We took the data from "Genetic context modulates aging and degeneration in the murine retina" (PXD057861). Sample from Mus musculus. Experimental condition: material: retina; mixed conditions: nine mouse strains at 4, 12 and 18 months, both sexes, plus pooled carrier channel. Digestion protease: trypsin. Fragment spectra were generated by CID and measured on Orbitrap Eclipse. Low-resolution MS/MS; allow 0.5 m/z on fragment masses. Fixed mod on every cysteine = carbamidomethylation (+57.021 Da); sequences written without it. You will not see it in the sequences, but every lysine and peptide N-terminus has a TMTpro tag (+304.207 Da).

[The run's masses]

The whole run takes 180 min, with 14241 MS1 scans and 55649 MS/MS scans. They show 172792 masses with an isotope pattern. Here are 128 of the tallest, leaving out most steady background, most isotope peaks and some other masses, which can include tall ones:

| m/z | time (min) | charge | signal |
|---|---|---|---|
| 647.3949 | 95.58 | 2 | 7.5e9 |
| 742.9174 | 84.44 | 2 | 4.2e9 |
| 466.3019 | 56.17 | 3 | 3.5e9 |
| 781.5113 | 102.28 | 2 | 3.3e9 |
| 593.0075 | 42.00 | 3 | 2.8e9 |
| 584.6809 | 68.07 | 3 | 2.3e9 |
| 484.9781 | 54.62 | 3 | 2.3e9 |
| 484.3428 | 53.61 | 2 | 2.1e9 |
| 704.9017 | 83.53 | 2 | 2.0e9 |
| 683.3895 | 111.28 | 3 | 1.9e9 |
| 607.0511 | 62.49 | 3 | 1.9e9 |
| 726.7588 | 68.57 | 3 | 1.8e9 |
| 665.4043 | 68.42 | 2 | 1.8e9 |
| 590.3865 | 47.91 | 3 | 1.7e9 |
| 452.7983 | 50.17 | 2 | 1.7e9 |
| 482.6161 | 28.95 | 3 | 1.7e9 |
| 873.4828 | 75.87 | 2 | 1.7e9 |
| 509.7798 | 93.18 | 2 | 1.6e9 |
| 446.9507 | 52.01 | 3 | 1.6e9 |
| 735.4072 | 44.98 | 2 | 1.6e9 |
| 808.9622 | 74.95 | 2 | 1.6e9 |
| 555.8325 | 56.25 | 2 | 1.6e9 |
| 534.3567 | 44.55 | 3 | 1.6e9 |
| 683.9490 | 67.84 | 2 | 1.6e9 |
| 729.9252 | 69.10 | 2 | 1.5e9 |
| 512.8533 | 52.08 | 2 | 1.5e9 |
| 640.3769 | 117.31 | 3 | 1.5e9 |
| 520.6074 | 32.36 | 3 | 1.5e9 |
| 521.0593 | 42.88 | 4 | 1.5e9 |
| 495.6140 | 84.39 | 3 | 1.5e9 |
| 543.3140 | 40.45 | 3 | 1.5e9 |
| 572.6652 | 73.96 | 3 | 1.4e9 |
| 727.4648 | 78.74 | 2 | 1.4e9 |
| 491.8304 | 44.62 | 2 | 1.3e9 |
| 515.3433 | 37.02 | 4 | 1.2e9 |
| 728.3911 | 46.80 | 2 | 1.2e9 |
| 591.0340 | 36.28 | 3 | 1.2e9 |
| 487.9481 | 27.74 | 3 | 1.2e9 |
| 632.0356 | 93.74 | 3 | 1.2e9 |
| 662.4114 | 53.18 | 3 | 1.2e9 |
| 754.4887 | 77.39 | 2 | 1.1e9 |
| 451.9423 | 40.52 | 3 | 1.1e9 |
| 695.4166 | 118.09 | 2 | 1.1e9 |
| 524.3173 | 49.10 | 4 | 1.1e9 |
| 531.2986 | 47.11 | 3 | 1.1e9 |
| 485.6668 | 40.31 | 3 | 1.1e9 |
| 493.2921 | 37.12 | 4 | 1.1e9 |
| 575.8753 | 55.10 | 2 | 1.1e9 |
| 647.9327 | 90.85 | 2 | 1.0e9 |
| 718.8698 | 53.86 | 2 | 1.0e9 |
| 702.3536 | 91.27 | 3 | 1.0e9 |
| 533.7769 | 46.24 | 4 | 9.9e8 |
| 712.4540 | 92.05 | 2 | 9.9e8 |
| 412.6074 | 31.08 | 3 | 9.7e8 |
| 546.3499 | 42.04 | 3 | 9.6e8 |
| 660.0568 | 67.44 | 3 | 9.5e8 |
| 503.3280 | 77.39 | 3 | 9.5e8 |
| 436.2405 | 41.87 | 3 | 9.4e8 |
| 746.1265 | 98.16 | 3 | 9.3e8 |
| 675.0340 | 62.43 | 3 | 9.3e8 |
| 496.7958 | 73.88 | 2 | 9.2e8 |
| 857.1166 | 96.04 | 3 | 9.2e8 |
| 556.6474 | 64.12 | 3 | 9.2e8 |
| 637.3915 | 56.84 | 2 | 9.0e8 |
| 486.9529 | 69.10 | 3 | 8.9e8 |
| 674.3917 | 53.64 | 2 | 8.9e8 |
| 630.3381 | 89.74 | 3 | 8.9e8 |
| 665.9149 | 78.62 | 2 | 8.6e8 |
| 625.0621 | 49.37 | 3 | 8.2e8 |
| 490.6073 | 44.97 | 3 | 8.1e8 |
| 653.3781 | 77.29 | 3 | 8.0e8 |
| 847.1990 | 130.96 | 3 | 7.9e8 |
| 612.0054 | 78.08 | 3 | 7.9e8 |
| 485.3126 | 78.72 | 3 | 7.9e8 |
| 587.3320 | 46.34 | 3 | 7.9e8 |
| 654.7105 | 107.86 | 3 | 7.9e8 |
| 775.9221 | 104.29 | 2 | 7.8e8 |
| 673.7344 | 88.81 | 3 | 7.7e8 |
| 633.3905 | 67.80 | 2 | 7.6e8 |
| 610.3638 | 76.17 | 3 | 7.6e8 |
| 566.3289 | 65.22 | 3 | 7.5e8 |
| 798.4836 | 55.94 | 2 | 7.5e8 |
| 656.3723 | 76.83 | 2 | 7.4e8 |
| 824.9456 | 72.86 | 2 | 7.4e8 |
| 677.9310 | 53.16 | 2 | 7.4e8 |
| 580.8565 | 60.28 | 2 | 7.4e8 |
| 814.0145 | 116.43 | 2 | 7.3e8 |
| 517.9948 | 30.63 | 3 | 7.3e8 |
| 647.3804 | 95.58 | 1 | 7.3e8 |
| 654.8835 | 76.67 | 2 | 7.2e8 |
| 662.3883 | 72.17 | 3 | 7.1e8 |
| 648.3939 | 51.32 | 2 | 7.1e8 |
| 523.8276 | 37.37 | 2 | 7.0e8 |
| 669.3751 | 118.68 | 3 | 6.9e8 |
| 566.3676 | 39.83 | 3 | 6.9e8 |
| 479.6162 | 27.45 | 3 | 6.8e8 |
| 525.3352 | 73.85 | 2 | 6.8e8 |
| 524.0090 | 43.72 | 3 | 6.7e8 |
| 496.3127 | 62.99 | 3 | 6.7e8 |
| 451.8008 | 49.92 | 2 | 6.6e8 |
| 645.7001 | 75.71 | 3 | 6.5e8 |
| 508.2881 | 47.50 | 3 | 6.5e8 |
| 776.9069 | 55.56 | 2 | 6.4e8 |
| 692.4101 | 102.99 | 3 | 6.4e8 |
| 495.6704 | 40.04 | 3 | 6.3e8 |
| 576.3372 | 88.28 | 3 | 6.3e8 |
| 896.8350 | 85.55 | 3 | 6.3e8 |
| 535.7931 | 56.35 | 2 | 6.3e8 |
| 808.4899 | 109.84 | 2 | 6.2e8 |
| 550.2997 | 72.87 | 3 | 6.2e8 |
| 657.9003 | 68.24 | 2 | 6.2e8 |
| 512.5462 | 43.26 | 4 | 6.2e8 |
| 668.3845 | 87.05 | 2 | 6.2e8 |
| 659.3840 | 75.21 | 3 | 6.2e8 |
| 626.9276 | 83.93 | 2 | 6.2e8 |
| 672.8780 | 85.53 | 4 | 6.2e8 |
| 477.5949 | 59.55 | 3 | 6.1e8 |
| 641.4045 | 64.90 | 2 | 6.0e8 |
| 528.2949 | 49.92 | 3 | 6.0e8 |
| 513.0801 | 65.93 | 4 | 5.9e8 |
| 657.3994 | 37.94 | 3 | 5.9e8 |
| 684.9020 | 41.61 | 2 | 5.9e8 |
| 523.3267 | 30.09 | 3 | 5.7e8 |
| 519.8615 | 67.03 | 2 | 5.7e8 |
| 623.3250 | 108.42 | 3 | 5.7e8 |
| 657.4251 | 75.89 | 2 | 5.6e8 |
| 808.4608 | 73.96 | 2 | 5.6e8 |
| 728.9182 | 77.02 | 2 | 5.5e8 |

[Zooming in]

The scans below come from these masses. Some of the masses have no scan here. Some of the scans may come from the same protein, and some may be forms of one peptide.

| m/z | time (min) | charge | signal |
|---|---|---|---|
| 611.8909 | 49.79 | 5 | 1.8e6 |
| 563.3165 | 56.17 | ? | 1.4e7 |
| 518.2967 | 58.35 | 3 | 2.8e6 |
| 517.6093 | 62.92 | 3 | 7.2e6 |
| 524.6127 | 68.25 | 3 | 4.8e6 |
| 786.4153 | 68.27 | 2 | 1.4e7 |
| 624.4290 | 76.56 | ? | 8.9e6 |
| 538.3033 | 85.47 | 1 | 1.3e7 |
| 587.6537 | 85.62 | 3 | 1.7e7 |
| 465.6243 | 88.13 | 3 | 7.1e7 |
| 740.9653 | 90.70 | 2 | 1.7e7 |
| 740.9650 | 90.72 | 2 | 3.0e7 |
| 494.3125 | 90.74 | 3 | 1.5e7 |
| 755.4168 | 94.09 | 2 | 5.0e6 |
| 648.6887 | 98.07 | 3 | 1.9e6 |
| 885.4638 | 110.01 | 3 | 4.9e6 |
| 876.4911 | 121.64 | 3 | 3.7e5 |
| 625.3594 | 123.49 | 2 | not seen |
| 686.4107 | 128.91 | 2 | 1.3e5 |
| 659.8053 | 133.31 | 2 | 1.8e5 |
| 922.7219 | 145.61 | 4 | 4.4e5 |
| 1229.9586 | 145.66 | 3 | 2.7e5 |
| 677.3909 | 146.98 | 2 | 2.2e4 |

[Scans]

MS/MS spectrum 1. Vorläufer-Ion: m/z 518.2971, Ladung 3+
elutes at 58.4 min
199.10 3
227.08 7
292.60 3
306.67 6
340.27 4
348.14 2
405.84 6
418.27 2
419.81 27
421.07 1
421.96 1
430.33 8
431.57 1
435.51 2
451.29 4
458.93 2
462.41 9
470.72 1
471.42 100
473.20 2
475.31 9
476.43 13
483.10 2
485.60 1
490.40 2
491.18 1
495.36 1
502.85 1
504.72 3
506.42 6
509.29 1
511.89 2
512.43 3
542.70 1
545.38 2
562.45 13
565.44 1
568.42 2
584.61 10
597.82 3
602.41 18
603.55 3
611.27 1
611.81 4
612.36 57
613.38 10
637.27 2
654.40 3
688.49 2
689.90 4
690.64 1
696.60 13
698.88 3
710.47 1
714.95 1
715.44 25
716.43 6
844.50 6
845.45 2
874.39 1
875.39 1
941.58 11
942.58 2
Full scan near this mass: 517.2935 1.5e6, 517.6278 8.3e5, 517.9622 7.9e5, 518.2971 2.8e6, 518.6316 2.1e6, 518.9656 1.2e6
Ion assignments:
| m/z | ion |
|---|---|
| 471.42 | y9²⁺ |
| 612.36 | b3 |
| 419.81 | b5²⁺ |
| 715.44 | y7 |
| 602.41 | y6 |
| 476.43 | b6²⁺ |
| 562.45 | b8²⁺ |
| 941.58 | y9 |
| 613.38 | b3 13C |
| 462.41 | y9-H2O²⁺ |
| 475.31 | b2 |
| 430.33 | y4 |
| 716.43 | y7 13C |
| 844.50 | y8 |
| 689.90 | b11²⁺ |
| 597.82 | b9²⁺ |
| 603.55 | y6 13C |
| 654.40 | b10²⁺ |
| 545.38 | y5 |
| 418.27 | b1 |
| 568.42 | y11²⁺ |
| 942.58 | y9 13C |
| 845.45 | y8 13C |
Proposed sequence: LGHPEIGDAIAR
Match probability: 0.99
Alternative assignments: n/a
From: Farnesyl pyrophosphate synthase (Fdps, Q920E5)

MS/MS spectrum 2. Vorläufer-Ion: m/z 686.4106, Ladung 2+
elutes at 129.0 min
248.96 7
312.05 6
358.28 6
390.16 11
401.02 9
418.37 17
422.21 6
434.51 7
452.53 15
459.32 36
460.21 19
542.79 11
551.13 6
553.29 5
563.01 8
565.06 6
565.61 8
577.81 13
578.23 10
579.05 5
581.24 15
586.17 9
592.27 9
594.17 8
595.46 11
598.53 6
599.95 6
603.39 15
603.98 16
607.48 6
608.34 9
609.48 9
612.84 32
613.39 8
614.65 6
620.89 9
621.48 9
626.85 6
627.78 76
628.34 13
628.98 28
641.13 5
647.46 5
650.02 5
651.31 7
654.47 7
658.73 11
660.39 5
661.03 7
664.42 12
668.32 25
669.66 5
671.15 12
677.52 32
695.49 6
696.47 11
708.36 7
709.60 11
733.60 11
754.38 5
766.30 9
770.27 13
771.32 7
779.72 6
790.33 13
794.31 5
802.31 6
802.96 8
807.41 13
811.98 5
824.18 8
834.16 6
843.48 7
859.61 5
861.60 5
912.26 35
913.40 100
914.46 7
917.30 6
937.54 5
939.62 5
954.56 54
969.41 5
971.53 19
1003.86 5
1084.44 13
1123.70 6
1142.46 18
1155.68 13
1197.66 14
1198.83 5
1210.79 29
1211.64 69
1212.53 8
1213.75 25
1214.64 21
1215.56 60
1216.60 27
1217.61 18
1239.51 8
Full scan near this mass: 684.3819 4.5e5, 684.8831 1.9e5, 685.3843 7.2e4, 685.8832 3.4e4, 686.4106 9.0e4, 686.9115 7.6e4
Ion assignments:
| m/z | ion |
|---|---|
| 954.56 | y7 |
| 677.52 | precursor-H2O²⁺ |
| 668.32 | a3 |
| 971.53 | b5 |
| 418.37 | b1 |
| 1197.66 | b7 |
| 1084.44 | b6 |
| 807.41 | y6 |
| 390.16 | a1 |
| 696.47 | b3 |
| 843.48 | b4 |
| 937.54 | y7-NH3 |
| 1198.83 | b7 13C |
Proposed sequence: IFMFQLLR
Match probability: 0.45
Alternative assignments: LFMFQLLR [0.45]
The I/L forms fit the peaks equally well.
From: Cyclin-dependent kinase 18 (Cdk18, Q04899) (or a close relative)

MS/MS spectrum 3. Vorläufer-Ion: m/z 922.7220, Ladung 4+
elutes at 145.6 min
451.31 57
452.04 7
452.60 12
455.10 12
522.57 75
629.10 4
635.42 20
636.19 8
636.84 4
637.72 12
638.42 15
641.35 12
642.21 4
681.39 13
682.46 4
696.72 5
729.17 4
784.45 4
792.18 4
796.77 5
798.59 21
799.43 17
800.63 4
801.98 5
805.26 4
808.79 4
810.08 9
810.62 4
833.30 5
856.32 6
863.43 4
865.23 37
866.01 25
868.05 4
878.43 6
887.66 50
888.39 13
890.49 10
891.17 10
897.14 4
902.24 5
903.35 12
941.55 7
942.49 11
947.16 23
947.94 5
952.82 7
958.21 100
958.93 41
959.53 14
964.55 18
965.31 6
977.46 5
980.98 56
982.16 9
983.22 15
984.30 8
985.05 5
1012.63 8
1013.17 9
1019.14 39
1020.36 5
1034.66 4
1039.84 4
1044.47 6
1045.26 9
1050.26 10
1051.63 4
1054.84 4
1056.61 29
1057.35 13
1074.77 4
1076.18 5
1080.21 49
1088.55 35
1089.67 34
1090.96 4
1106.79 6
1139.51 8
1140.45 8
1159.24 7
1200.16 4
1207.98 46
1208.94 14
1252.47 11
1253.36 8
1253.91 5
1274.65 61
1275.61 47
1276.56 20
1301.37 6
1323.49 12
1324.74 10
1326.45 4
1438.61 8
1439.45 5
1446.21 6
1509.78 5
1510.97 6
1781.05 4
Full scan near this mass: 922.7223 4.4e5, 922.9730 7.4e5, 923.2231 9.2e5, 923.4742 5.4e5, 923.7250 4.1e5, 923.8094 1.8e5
Ion assignments:
| m/z | ion |
|---|---|
| 958.21 | b12²⁺ |
| 1274.65 | b7 |
| 451.31 | y1 |
| 980.98 | y14²⁺ |
| 887.66 | y13²⁺ |
| 1275.61 | b7 13C |
| 1207.98 | y18²⁺ |
| 1088.55 | b6 |
| 798.59 | y4 |
| 635.42 | y3 |
| 964.55 | y6-H2O |
| 681.39 | b3 |
| 1159.24 | y17²⁺ |
| 941.55 | b5 |
| 1044.47 | y15²⁺ |
| 682.46 | b3 13C |
Proposed sequence: FQTPYFWPTQQWPAEDTDYAIYLAK
Match probability: 0.99
Alternative assignments: n/a
From: Regulator of G-protein signaling 9 (Rgs9, O54828)

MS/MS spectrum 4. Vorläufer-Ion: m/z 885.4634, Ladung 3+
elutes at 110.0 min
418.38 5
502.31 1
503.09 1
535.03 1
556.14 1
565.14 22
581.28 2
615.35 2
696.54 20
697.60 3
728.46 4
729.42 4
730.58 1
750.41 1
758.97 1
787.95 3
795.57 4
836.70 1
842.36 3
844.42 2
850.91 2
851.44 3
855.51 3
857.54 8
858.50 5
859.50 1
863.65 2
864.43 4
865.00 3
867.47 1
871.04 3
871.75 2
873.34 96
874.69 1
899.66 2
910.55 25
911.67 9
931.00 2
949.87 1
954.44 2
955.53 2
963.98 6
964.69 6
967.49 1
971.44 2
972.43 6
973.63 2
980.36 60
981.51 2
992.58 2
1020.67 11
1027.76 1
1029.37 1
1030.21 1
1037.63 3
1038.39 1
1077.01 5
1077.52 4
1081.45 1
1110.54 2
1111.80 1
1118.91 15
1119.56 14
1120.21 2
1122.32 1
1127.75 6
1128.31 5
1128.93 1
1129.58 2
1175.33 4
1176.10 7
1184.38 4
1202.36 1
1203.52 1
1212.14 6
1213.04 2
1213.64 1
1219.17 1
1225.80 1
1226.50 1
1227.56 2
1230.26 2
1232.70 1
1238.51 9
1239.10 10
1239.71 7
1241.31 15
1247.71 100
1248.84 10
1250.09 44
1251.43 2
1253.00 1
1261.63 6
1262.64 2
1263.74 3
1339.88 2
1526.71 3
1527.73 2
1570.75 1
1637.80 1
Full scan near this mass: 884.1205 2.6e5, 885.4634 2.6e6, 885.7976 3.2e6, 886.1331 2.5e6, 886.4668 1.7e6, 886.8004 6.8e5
Ion assignments:
| m/z | ion |
|---|---|
| 873.34 | y15²⁺ |
| 980.36 | y17²⁺ |
| 910.55 | b5 |
| 565.14 | y9²⁺ |
| 696.54 | b3 |
| 1118.91 | y19²⁺ or b17-H2O²⁺ |
| 1020.67 | b15²⁺ |
| 911.67 | b5 13C |
| 857.54 | y7 |
| 1127.75 | b17²⁺ |
| 963.98 | b14²⁺ |
| 972.43 | y8 |
| 1077.01 | b16²⁺ |
| 418.38 | b1 |
| 858.50 | y7 13C |
| 728.46 | y6 |
| 1184.38 | b18²⁺ |
| 795.57 | b4 |
| 1526.71 | b11 |
| 1037.63 | y18²⁺ |
| 697.60 | b3 13C |
| 1527.73 | b11 13C |
| 899.66 | b13²⁺ |
| 973.63 | y8 13C |
Proposed sequence: LYDVDGNGCIDRDELLTIIR
Match probability: 0.99
Alternative assignments: n/a
From: Guanylyl cyclase-activating protein 1 (Guca1a, P43081)

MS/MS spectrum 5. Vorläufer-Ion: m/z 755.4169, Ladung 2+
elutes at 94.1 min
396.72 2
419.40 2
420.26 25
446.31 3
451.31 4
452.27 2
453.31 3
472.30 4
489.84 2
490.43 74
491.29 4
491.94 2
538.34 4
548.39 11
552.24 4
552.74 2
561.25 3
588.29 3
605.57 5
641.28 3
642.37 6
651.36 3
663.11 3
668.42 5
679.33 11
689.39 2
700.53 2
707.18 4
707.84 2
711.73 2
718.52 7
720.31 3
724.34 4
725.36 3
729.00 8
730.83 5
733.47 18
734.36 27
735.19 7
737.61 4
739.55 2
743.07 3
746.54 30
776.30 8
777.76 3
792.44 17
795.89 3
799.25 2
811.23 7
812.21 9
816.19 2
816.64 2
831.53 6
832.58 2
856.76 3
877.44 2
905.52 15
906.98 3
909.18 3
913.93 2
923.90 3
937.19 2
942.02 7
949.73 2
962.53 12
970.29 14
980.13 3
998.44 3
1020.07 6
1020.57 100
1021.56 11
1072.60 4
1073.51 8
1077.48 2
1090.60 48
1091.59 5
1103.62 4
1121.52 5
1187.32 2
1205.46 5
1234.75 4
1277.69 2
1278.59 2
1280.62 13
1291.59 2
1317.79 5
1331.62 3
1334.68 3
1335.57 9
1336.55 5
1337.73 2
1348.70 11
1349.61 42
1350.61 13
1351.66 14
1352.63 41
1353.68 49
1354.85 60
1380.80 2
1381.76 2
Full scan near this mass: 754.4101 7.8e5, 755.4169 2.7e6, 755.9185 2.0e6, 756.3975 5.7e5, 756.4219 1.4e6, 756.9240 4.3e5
Ion assignments:
| m/z | ion |
|---|---|
| 1020.57 | b6 |
| 490.43 | y4 |
| 1090.60 | y9 |
| 746.54 | precursor-H2O²⁺ |
| 420.26 | b1 |
| 792.44 | b4 |
| 905.52 | b5 |
| 962.53 | y8 |
| 679.33 | b3 |
| 1021.56 | b6 13C |
| 548.39 | b2 |
| 831.53 | y7 |
| 1317.79 | b9-H2O |
| 1091.59 | y9 13C |
| 1121.52 | b7 |
| 1234.75 | b8 |
| 1103.62 | b7-H2O |
| 1072.60 | y9-H2O |
| 491.29 | y4 13C |
| 472.30 | y4-H2O |
| 651.36 | a3 |
| 588.29 | y5-NH3 |
| 832.58 | y7 13C |
Proposed sequence: DQMLLDTLTR
Match probability: 0.99
Alternative assignments: n/a
From: Guanylyl cyclase-activating protein 1 (Guca1a, P43081)

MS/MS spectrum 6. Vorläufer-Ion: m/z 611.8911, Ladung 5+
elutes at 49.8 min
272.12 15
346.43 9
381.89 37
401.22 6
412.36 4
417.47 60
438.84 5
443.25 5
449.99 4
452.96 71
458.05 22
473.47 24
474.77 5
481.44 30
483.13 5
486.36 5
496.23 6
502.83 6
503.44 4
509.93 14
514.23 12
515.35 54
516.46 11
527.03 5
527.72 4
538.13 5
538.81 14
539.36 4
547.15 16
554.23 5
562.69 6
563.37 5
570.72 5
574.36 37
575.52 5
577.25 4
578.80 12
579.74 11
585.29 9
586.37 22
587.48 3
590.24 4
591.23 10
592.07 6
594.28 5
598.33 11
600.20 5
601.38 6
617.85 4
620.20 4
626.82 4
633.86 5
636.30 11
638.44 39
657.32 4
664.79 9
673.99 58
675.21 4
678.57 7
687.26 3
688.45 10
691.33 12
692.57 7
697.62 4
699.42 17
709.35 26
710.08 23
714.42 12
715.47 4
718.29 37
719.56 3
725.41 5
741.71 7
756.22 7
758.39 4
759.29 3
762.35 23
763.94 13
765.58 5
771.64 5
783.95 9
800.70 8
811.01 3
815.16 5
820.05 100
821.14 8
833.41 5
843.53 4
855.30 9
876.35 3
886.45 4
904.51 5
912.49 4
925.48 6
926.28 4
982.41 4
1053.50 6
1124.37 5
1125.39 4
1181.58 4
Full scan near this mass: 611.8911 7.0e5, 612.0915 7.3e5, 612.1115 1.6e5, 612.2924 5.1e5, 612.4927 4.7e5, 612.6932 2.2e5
Ion assignments:
| m/z | ion |
|---|---|
| 820.05 | y19²⁺ |
| 452.96 | b7²⁺ |
| 417.47 | b6²⁺ |
| 673.99 | b13²⁺ |
| 515.35 | y5 |
| 638.44 | b12²⁺ |
| 381.89 | b5²⁺ |
| 574.36 | b10²⁺ |
| 481.44 | b8²⁺ |
| 762.35 | b5 |
| 586.37 | y6 |
| 458.05 | y4 or y10²⁺ |
| 272.12 | y2 |
| 509.93 | b9²⁺ |
| 714.42 | y8 |
| 691.33 | b4 |
| 578.80 | y14²⁺ |
| 516.46 | y5 13C |
| 855.30 | y20²⁺ |
| 401.22 | y3 |
| 904.51 | b7 |
| 833.41 | b6 |
| 715.47 | y8 13C |
| 620.20 | b3 |
| 657.32 | y7 |
| 886.45 | b7-H2O |
| 587.48 | y6 13C |
Proposed sequence: DEAAAAAGGEGAAAPGEQAGGAGAEGAAGGEPR
Match probability: 0.99
Alternative assignments: n/a
From: Myristoylated alanine-rich C-kinase substrate (Marcks, P26645)

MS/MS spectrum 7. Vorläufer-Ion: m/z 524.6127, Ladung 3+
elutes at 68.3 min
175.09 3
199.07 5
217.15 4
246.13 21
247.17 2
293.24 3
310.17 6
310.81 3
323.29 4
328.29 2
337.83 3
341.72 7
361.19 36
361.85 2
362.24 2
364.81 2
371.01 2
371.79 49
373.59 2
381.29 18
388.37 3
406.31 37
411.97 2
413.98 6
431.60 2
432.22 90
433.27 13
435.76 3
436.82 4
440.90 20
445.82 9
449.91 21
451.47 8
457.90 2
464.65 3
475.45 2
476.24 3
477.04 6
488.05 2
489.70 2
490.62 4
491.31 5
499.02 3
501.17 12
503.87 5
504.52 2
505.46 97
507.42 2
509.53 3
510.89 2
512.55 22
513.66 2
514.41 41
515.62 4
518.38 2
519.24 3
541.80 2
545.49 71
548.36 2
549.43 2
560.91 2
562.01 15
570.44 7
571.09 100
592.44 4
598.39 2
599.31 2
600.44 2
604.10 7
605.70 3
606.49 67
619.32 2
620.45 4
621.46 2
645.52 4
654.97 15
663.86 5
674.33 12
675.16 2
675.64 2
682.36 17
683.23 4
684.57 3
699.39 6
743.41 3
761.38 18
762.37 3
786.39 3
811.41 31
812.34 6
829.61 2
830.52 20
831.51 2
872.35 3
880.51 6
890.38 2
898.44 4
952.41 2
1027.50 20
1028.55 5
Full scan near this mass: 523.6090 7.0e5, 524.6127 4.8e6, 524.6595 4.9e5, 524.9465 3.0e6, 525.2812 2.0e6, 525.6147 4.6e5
Ion assignments:
| m/z | ion |
|---|---|
| 571.09 | b7²⁺ |
| 505.46 | b6-H2O²⁺ |
| 432.22 | y4 |
| 545.49 | y5 |
| 606.49 | b8²⁺ |
| 514.41 | b6²⁺ |
| 406.31 | b1 |
| 361.19 | y3 |
| 811.41 | b4 |
| 246.13 | y2 |
| 449.91 | b5²⁺ |
| 1027.50 | b6 |
| 440.90 | b5-H2O²⁺ |
| 381.29 | y7²⁺ |
| 761.38 | y7 |
| 682.36 | b3 |
| 654.97 | b9-H2O²⁺ |
| 562.01 | b7-H2O²⁺ |
| 433.27 | y4 13C |
| 674.33 | y6 |
| 445.82 | y8²⁺ |
| 699.39 | b10²⁺ |
| 880.51 | b5-H2O |
| 812.34 | b4 13C |
| 491.31 | a2 |
| 663.86 | b9²⁺ |
| 1028.55 | b6 13C |
| 898.44 | b5 |
| 683.23 | b3 13C |
| 762.37 | y7 13C |
| 175.09 | y1 |
| 890.38 | y8 |
| 675.16 | y6 13C |
Proposed sequence: TLYESELADAR
Match probability: 0.99
Alternative assignments: n/a
From: Lamin-B2 (Lmnb2, P21619)

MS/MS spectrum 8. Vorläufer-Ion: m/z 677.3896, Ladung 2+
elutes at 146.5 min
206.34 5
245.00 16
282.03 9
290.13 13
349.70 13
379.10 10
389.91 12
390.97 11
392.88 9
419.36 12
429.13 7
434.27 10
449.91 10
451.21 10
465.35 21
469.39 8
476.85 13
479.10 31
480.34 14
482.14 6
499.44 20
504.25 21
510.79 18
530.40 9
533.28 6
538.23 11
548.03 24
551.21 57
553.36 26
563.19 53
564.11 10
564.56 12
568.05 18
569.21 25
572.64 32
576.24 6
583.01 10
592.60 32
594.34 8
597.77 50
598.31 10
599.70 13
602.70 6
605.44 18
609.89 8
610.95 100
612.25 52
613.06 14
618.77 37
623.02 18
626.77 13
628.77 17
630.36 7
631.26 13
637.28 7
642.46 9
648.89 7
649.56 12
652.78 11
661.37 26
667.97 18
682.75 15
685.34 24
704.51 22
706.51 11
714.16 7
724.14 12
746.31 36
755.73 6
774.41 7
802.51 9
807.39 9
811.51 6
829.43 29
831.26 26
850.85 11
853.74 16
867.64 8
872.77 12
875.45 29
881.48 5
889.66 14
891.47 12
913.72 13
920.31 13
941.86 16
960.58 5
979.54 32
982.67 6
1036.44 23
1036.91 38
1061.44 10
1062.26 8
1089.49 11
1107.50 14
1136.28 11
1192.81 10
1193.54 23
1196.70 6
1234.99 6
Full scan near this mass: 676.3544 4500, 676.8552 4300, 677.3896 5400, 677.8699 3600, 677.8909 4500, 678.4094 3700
Ion assignments: none made
Proposed sequence: unassigned

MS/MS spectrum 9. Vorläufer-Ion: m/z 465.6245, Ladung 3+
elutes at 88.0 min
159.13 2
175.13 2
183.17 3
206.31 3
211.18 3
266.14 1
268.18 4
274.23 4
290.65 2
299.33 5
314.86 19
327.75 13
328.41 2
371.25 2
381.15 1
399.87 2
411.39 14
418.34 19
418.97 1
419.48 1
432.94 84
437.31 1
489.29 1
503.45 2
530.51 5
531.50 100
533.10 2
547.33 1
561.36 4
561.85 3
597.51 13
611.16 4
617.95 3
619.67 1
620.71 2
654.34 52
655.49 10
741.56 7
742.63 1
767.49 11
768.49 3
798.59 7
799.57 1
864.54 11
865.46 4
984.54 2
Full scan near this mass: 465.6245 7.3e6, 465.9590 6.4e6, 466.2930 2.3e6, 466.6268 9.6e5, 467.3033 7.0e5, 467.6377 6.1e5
Ion assignments:
| m/z | ion |
|---|---|
| 531.50 | b2 |
| 432.94 | y7²⁺ |
| 654.34 | y5 |
| 418.34 | b1 |
| 314.86 | b3²⁺ |
| 411.39 | y3 |
| 327.75 | y5²⁺ |
| 597.51 | y4 |
| 767.49 | y6 |
| 864.54 | y7 |
| 655.49 | y5 13C |
| 798.59 | b5 |
| 741.56 | b4 |
| 299.33 | y4²⁺ |
| 561.36 | b7²⁺ |
| 611.16 | b8²⁺ |
| 274.23 | y2 |
| 865.46 | y7 13C |
| 768.49 | y6 13C |
| 206.31 | y3²⁺ |
| 175.13 | y1 |
| 159.13 | imm. W |
| 399.87 | b5²⁺ |
| 984.54 | b6 |
| 742.63 | b4 13C |
| 799.57 | b5 13C |
Proposed sequence: LIPLGWHVR
Match probability: 0.99
Alternative assignments: n/a
From: Retinoschisin (Rs1, Q9Z1L4)

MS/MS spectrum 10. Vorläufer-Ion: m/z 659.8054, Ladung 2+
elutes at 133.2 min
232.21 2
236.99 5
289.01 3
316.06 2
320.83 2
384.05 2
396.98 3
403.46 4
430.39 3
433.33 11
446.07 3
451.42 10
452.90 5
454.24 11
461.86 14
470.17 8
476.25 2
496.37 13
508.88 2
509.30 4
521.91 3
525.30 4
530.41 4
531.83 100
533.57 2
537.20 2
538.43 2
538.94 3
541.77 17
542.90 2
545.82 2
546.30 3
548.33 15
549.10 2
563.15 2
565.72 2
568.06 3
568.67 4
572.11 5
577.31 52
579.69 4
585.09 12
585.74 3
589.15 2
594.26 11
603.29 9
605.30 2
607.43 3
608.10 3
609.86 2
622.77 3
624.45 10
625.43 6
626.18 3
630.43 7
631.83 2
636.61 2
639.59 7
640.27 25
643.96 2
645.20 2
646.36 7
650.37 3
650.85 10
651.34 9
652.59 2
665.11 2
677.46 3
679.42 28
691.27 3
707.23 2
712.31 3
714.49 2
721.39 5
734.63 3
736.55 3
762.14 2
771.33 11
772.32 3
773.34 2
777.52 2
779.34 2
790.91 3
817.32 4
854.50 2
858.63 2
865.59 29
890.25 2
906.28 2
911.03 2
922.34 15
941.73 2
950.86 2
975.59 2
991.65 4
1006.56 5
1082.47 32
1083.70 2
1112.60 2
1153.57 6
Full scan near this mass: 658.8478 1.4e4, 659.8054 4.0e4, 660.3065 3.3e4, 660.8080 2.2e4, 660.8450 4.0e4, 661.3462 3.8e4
Ion assignments: none made
Proposed sequence: unassigned

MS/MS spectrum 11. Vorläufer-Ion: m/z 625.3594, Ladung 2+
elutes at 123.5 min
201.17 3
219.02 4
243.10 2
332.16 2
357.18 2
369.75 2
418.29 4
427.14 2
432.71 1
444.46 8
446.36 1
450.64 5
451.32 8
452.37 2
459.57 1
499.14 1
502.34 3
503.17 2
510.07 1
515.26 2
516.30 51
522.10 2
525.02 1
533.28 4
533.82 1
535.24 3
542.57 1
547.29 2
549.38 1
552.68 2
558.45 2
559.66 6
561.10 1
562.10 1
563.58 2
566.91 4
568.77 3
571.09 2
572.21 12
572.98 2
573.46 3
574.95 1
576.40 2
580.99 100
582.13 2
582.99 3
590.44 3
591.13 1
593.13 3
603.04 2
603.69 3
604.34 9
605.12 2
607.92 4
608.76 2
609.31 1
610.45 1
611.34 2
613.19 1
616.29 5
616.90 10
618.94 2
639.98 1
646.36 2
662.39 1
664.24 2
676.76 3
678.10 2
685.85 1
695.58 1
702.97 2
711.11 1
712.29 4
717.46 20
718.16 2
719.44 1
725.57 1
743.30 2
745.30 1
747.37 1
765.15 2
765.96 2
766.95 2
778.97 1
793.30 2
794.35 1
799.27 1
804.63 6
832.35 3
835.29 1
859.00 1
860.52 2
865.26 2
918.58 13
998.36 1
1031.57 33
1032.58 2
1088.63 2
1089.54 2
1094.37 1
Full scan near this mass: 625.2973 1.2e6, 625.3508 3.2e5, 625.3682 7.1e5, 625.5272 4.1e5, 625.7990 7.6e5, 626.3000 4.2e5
Ion assignments:
| m/z | ion |
|---|---|
| 1031.57 | b6 |
| 717.46 | b3 |
| 918.58 | b5 |
| 604.34 | b2 |
| 804.63 | b4 |
| 533.28 | y5 |
| 418.29 | b1 |
| 219.02 | y2 |
| 201.17 | y2-H2O |
| 832.35 | y7 |
| 1032.58 | b6 13C |
Proposed sequence: LWISNLEA
Match probability: 0.99
Alternative assignments: n/a
From: Regulator of G-protein signaling 9 (Rgs9, O54828)

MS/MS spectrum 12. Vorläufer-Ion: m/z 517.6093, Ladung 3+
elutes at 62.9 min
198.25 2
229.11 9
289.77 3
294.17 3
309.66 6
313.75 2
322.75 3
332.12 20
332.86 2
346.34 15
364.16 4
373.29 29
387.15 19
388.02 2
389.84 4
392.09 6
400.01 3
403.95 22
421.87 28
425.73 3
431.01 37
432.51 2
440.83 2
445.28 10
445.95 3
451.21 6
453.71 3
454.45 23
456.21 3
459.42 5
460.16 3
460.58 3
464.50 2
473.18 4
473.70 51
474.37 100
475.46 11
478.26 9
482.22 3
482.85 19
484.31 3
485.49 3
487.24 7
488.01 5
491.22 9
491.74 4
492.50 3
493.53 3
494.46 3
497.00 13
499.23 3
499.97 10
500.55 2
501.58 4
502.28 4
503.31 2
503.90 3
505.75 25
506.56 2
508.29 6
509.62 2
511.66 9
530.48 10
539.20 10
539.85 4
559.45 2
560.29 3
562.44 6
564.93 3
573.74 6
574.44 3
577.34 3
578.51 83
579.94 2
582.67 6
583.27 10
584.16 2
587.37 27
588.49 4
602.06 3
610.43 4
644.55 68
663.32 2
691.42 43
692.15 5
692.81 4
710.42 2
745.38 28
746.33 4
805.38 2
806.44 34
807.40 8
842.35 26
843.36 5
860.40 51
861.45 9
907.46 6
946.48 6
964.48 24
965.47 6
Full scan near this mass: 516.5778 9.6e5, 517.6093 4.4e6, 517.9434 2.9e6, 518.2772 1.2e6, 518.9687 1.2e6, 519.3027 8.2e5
Ion assignments:
| m/z | ion |
|---|---|
| 474.37 | y4 |
| 473.70 | b5-H2O²⁺ |
| 860.40 | y7 |
| 691.42 | b3 |
| 431.01 | y7²⁺ |
| 421.87 | y7-H2O²⁺ |
| 587.37 | y5 |
| 964.48 | b5 |
| 482.85 | b5²⁺ |
| 346.34 | b3²⁺ |
| 475.46 | y4 13C |
| 530.48 | b6-H2O²⁺ |
| 539.20 | b6²⁺ |
| 511.66 | precursor-H2O³⁺ |
| 861.45 | y7 13C |
| 965.47 | b5 13C |
| 588.49 | y5 13C |
| 294.17 | y5²⁺ |
Proposed sequence: EQEWSLAVER
Match probability: 0.90
Alternative assignments: n/a
From: Inositol polyphosphate 5-phosphatase OCRL (Ocrl, Q6NVF0)

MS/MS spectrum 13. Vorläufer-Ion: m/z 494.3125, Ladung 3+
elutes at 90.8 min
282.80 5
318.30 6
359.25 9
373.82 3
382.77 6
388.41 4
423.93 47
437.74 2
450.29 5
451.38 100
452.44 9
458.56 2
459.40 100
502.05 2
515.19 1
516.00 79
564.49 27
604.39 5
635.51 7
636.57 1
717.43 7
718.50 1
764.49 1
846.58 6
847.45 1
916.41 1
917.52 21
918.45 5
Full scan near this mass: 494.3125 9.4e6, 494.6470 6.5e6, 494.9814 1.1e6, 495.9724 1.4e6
Ion assignments:
| m/z | ion |
|---|---|
| 451.38 | y1 |
| 459.40 | b6²⁺ |
| 516.00 | b7²⁺ |
| 423.93 | b5²⁺ |
| 564.49 | y2 |
| 917.52 | b6 |
| 452.44 | y1 13C |
| 359.25 | b4²⁺ |
| 717.43 | b4 |
| 635.51 | y3 |
| 318.30 | y3²⁺ |
| 846.58 | b5 |
| 382.77 | y4²⁺ |
| 918.45 | b6 13C |
| 604.39 | b3 |
| 450.29 | b6-H2O²⁺ |
| 282.80 | y2²⁺ |
| 373.82 | y4-H2O²⁺ |
| 718.50 | b4 13C |
| 847.45 | b5 13C |
| 764.49 | y4 |
| 636.57 | y3 13C |
Proposed sequence: GELLEAIK
Match probability: 0.85
Alternative assignments: EEIAVALK [0.10]
Different peptides fit this precursor.
From: Superoxide dismutase [Mn], mitochondrial (Sod2, P09671)

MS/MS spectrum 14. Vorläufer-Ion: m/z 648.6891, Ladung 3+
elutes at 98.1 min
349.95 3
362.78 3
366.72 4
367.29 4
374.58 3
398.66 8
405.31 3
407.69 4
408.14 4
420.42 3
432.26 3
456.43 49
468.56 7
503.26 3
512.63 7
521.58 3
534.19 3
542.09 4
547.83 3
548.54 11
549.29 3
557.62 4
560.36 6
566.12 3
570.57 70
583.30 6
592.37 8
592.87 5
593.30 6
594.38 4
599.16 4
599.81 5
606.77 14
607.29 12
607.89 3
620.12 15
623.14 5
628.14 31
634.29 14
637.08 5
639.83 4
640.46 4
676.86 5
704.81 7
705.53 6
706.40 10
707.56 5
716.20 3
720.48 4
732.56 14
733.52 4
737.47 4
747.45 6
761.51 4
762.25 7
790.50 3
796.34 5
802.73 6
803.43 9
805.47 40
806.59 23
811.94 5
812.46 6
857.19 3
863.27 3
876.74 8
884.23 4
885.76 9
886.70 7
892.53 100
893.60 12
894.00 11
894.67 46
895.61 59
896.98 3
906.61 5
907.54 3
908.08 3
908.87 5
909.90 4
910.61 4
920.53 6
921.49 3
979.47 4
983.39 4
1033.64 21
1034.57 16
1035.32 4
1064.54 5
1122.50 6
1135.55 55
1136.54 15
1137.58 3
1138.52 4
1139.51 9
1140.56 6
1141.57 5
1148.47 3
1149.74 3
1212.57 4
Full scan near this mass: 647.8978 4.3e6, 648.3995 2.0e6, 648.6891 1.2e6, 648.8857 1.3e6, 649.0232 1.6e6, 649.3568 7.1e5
Ion assignments:
| m/z | ion |
|---|---|
| 570.57 | b7²⁺ |
| 456.43 | b5²⁺ |
| 805.47 | y7 |
| 806.59 | y7 13C |
| 1033.64 | y9 |
| 1034.57 | y9 13C |
| 620.12 | b8²⁺ |
| 706.40 | y6 |
| 1139.51 | b7 |
| 885.76 | b13²⁺ |
| 876.74 | b13-H2O²⁺ |
| 1140.56 | b7 13C |
| 920.53 | y8 |
| 796.34 | b4 |
| 707.56 | y6 13C |
| 921.49 | y8 13C |
Proposed sequence: YGRDDLDVIGLTFR
Match probability: 0.99
Alternative assignments: n/a
From: Arrestin-C (Arr3, Q9EQP6)

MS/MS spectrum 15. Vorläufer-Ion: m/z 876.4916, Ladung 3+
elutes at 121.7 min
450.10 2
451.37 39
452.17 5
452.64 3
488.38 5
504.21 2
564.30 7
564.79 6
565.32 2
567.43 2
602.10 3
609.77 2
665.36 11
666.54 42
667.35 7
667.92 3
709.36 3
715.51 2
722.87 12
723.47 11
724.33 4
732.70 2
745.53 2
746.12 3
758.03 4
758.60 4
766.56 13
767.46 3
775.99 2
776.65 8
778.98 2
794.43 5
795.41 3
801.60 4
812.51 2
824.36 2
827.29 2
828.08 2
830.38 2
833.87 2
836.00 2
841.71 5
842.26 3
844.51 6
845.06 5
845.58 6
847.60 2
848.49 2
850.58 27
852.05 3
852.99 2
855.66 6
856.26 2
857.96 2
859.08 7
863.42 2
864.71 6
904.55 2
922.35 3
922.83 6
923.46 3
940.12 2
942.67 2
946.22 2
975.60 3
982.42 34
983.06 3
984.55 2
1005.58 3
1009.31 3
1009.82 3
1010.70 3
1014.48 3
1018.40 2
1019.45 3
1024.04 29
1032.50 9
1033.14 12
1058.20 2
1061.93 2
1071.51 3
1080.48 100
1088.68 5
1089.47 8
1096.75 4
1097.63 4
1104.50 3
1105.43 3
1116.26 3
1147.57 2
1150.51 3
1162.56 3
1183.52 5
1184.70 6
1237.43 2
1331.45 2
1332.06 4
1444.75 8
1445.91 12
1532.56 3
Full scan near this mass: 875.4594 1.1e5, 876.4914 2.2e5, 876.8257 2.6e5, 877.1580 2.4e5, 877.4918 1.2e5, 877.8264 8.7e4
Ion assignments:
| m/z | ion |
|---|---|
| 1080.48 | b17-H2O²⁺ |
| 666.54 | b9²⁺ |
| 451.37 | y1 |
| 982.42 | b15²⁺ |
| 766.56 | b11²⁺ |
| 722.87 | b10²⁺ |
| 665.36 | y3 |
| 1032.50 | b16²⁺ |
| 776.65 | y4-H2O |
| 1444.75 | b10 |
| 564.30 | y2 |
| 1183.52 | y8 |
| 794.43 | y4 |
| 1096.75 | y7 |
| 975.60 | b6 |
| 795.41 | y4 13C |
| 1104.50 | b7 |
| 504.21 | b2 |
| 745.53 | b4 |
| 904.55 | y5-H2O |
Proposed sequence: AQLQVMENLISSSQETIK
Match probability: 0.90
Alternative assignments: n/a
From: Inhibitory synaptic factor 2A (Insyn2a, Q3USH1)

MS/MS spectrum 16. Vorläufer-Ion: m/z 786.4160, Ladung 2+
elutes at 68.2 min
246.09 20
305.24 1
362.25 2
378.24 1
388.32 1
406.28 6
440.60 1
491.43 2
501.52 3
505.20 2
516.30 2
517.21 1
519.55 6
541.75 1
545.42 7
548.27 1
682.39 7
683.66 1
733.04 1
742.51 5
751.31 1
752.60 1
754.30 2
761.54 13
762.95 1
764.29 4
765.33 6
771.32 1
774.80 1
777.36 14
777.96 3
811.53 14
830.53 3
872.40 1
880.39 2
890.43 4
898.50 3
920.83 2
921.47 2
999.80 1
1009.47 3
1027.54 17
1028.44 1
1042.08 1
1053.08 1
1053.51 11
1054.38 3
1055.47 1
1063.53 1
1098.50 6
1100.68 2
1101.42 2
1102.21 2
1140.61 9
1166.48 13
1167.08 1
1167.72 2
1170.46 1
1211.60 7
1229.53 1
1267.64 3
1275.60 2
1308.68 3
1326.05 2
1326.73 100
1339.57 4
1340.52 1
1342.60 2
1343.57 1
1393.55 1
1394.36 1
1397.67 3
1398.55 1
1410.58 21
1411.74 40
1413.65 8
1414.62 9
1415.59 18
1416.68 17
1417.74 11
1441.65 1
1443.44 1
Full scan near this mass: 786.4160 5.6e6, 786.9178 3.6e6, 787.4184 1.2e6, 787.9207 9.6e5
Same neutral mass as scan 7, at another charge and at about the same time. Shared peaks include scan 7's b3, b4, b5, b6, y2, y5, y7 and y8.
Ion assignments:
| m/z | ion |
|---|---|
| 1326.73 | b9 |
| 246.09 | y2 |
| 1027.54 | b6 |
| 811.53 | b4 |
| 777.36 | precursor-H2O²⁺ |
| 1166.48 | y10 |
| 761.54 | y7 |
| 1053.51 | y9 |
| 1140.61 | b7 |
| 545.42 | y5 |
| 682.39 | b3 |
| 1211.60 | b8 |
| 406.28 | b1 |
| 519.55 | b2 |
| 890.43 | y8 |
| 1397.67 | b10 |
| 898.50 | b5 |
| 1009.47 | b6-H2O |
| 501.52 | b2-H2O |
| 1308.68 | b9-H2O |
| 1054.38 | y9 13C |
| 1028.44 | b6 13C |
| 1398.55 | b10 13C |
Proposed sequence: TLYESELADAR
Match probability: 0.99
Alternative assignments: n/a
From: Lamin-B2 (Lmnb2, P21619)

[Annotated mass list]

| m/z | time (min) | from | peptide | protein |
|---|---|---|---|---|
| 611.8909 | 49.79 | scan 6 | DEAAAAAGGEGAAAPGEQAGGAGAEGAAGGEPR | Marcks |
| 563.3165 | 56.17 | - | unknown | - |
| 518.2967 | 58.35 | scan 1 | LGHPEIGDAIAR | Fdps |
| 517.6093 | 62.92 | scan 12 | EQEWSLAVER | Ocrl |
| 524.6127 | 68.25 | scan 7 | TLYESELADAR | Lmnb2 |
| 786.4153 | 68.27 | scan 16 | TLYESELADAR | Lmnb2 |
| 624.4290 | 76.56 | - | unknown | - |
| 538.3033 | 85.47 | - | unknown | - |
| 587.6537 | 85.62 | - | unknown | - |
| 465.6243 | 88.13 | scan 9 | LIPLGWHVR | Rs1 |
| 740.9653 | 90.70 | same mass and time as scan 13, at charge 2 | GELLEAIK | Sod2 |
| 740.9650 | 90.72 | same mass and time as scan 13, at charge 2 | GELLEAIK | Sod2 |
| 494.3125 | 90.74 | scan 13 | GELLEAIK | Sod2 |
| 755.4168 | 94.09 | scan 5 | DQMLLDTLTR | Guca1a |
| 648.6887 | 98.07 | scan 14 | YGRDDLDVIGLTFR | Arr3 |
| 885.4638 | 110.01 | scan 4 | LYDVDGNGCIDRDELLTIIR | Guca1a |
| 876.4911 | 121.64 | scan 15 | AQLQVMENLISSSQETIK | Insyn2a |
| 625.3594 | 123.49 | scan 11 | LWISNLEA | Rgs9 |
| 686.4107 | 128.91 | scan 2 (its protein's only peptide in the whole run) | IFMFQLLR (I or L uncertain) | Cdk18 (or a close relative) (rests on one peptide) |
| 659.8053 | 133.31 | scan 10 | unknown | - |
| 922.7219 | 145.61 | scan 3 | FQTPYFWPTQQWPAEDTDYAIYLAK | Rgs9 |
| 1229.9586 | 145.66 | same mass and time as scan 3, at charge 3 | FQTPYFWPTQQWPAEDTDYAIYLAK | Rgs9 |
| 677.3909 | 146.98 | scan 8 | unknown | - |

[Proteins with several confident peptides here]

- Scans 3 and 11: 2 peptides of Regulator of G-protein signaling 9 (Rgs9, O54828). These scans cover residues 63-70 and 103-127 of its 675 residues.
- Scans 4 and 5: 2 peptides of Guanylyl cyclase-activating protein 1 (Guca1a, P43081). These scans cover residues 98-117 and 163-172 of its 202 residues.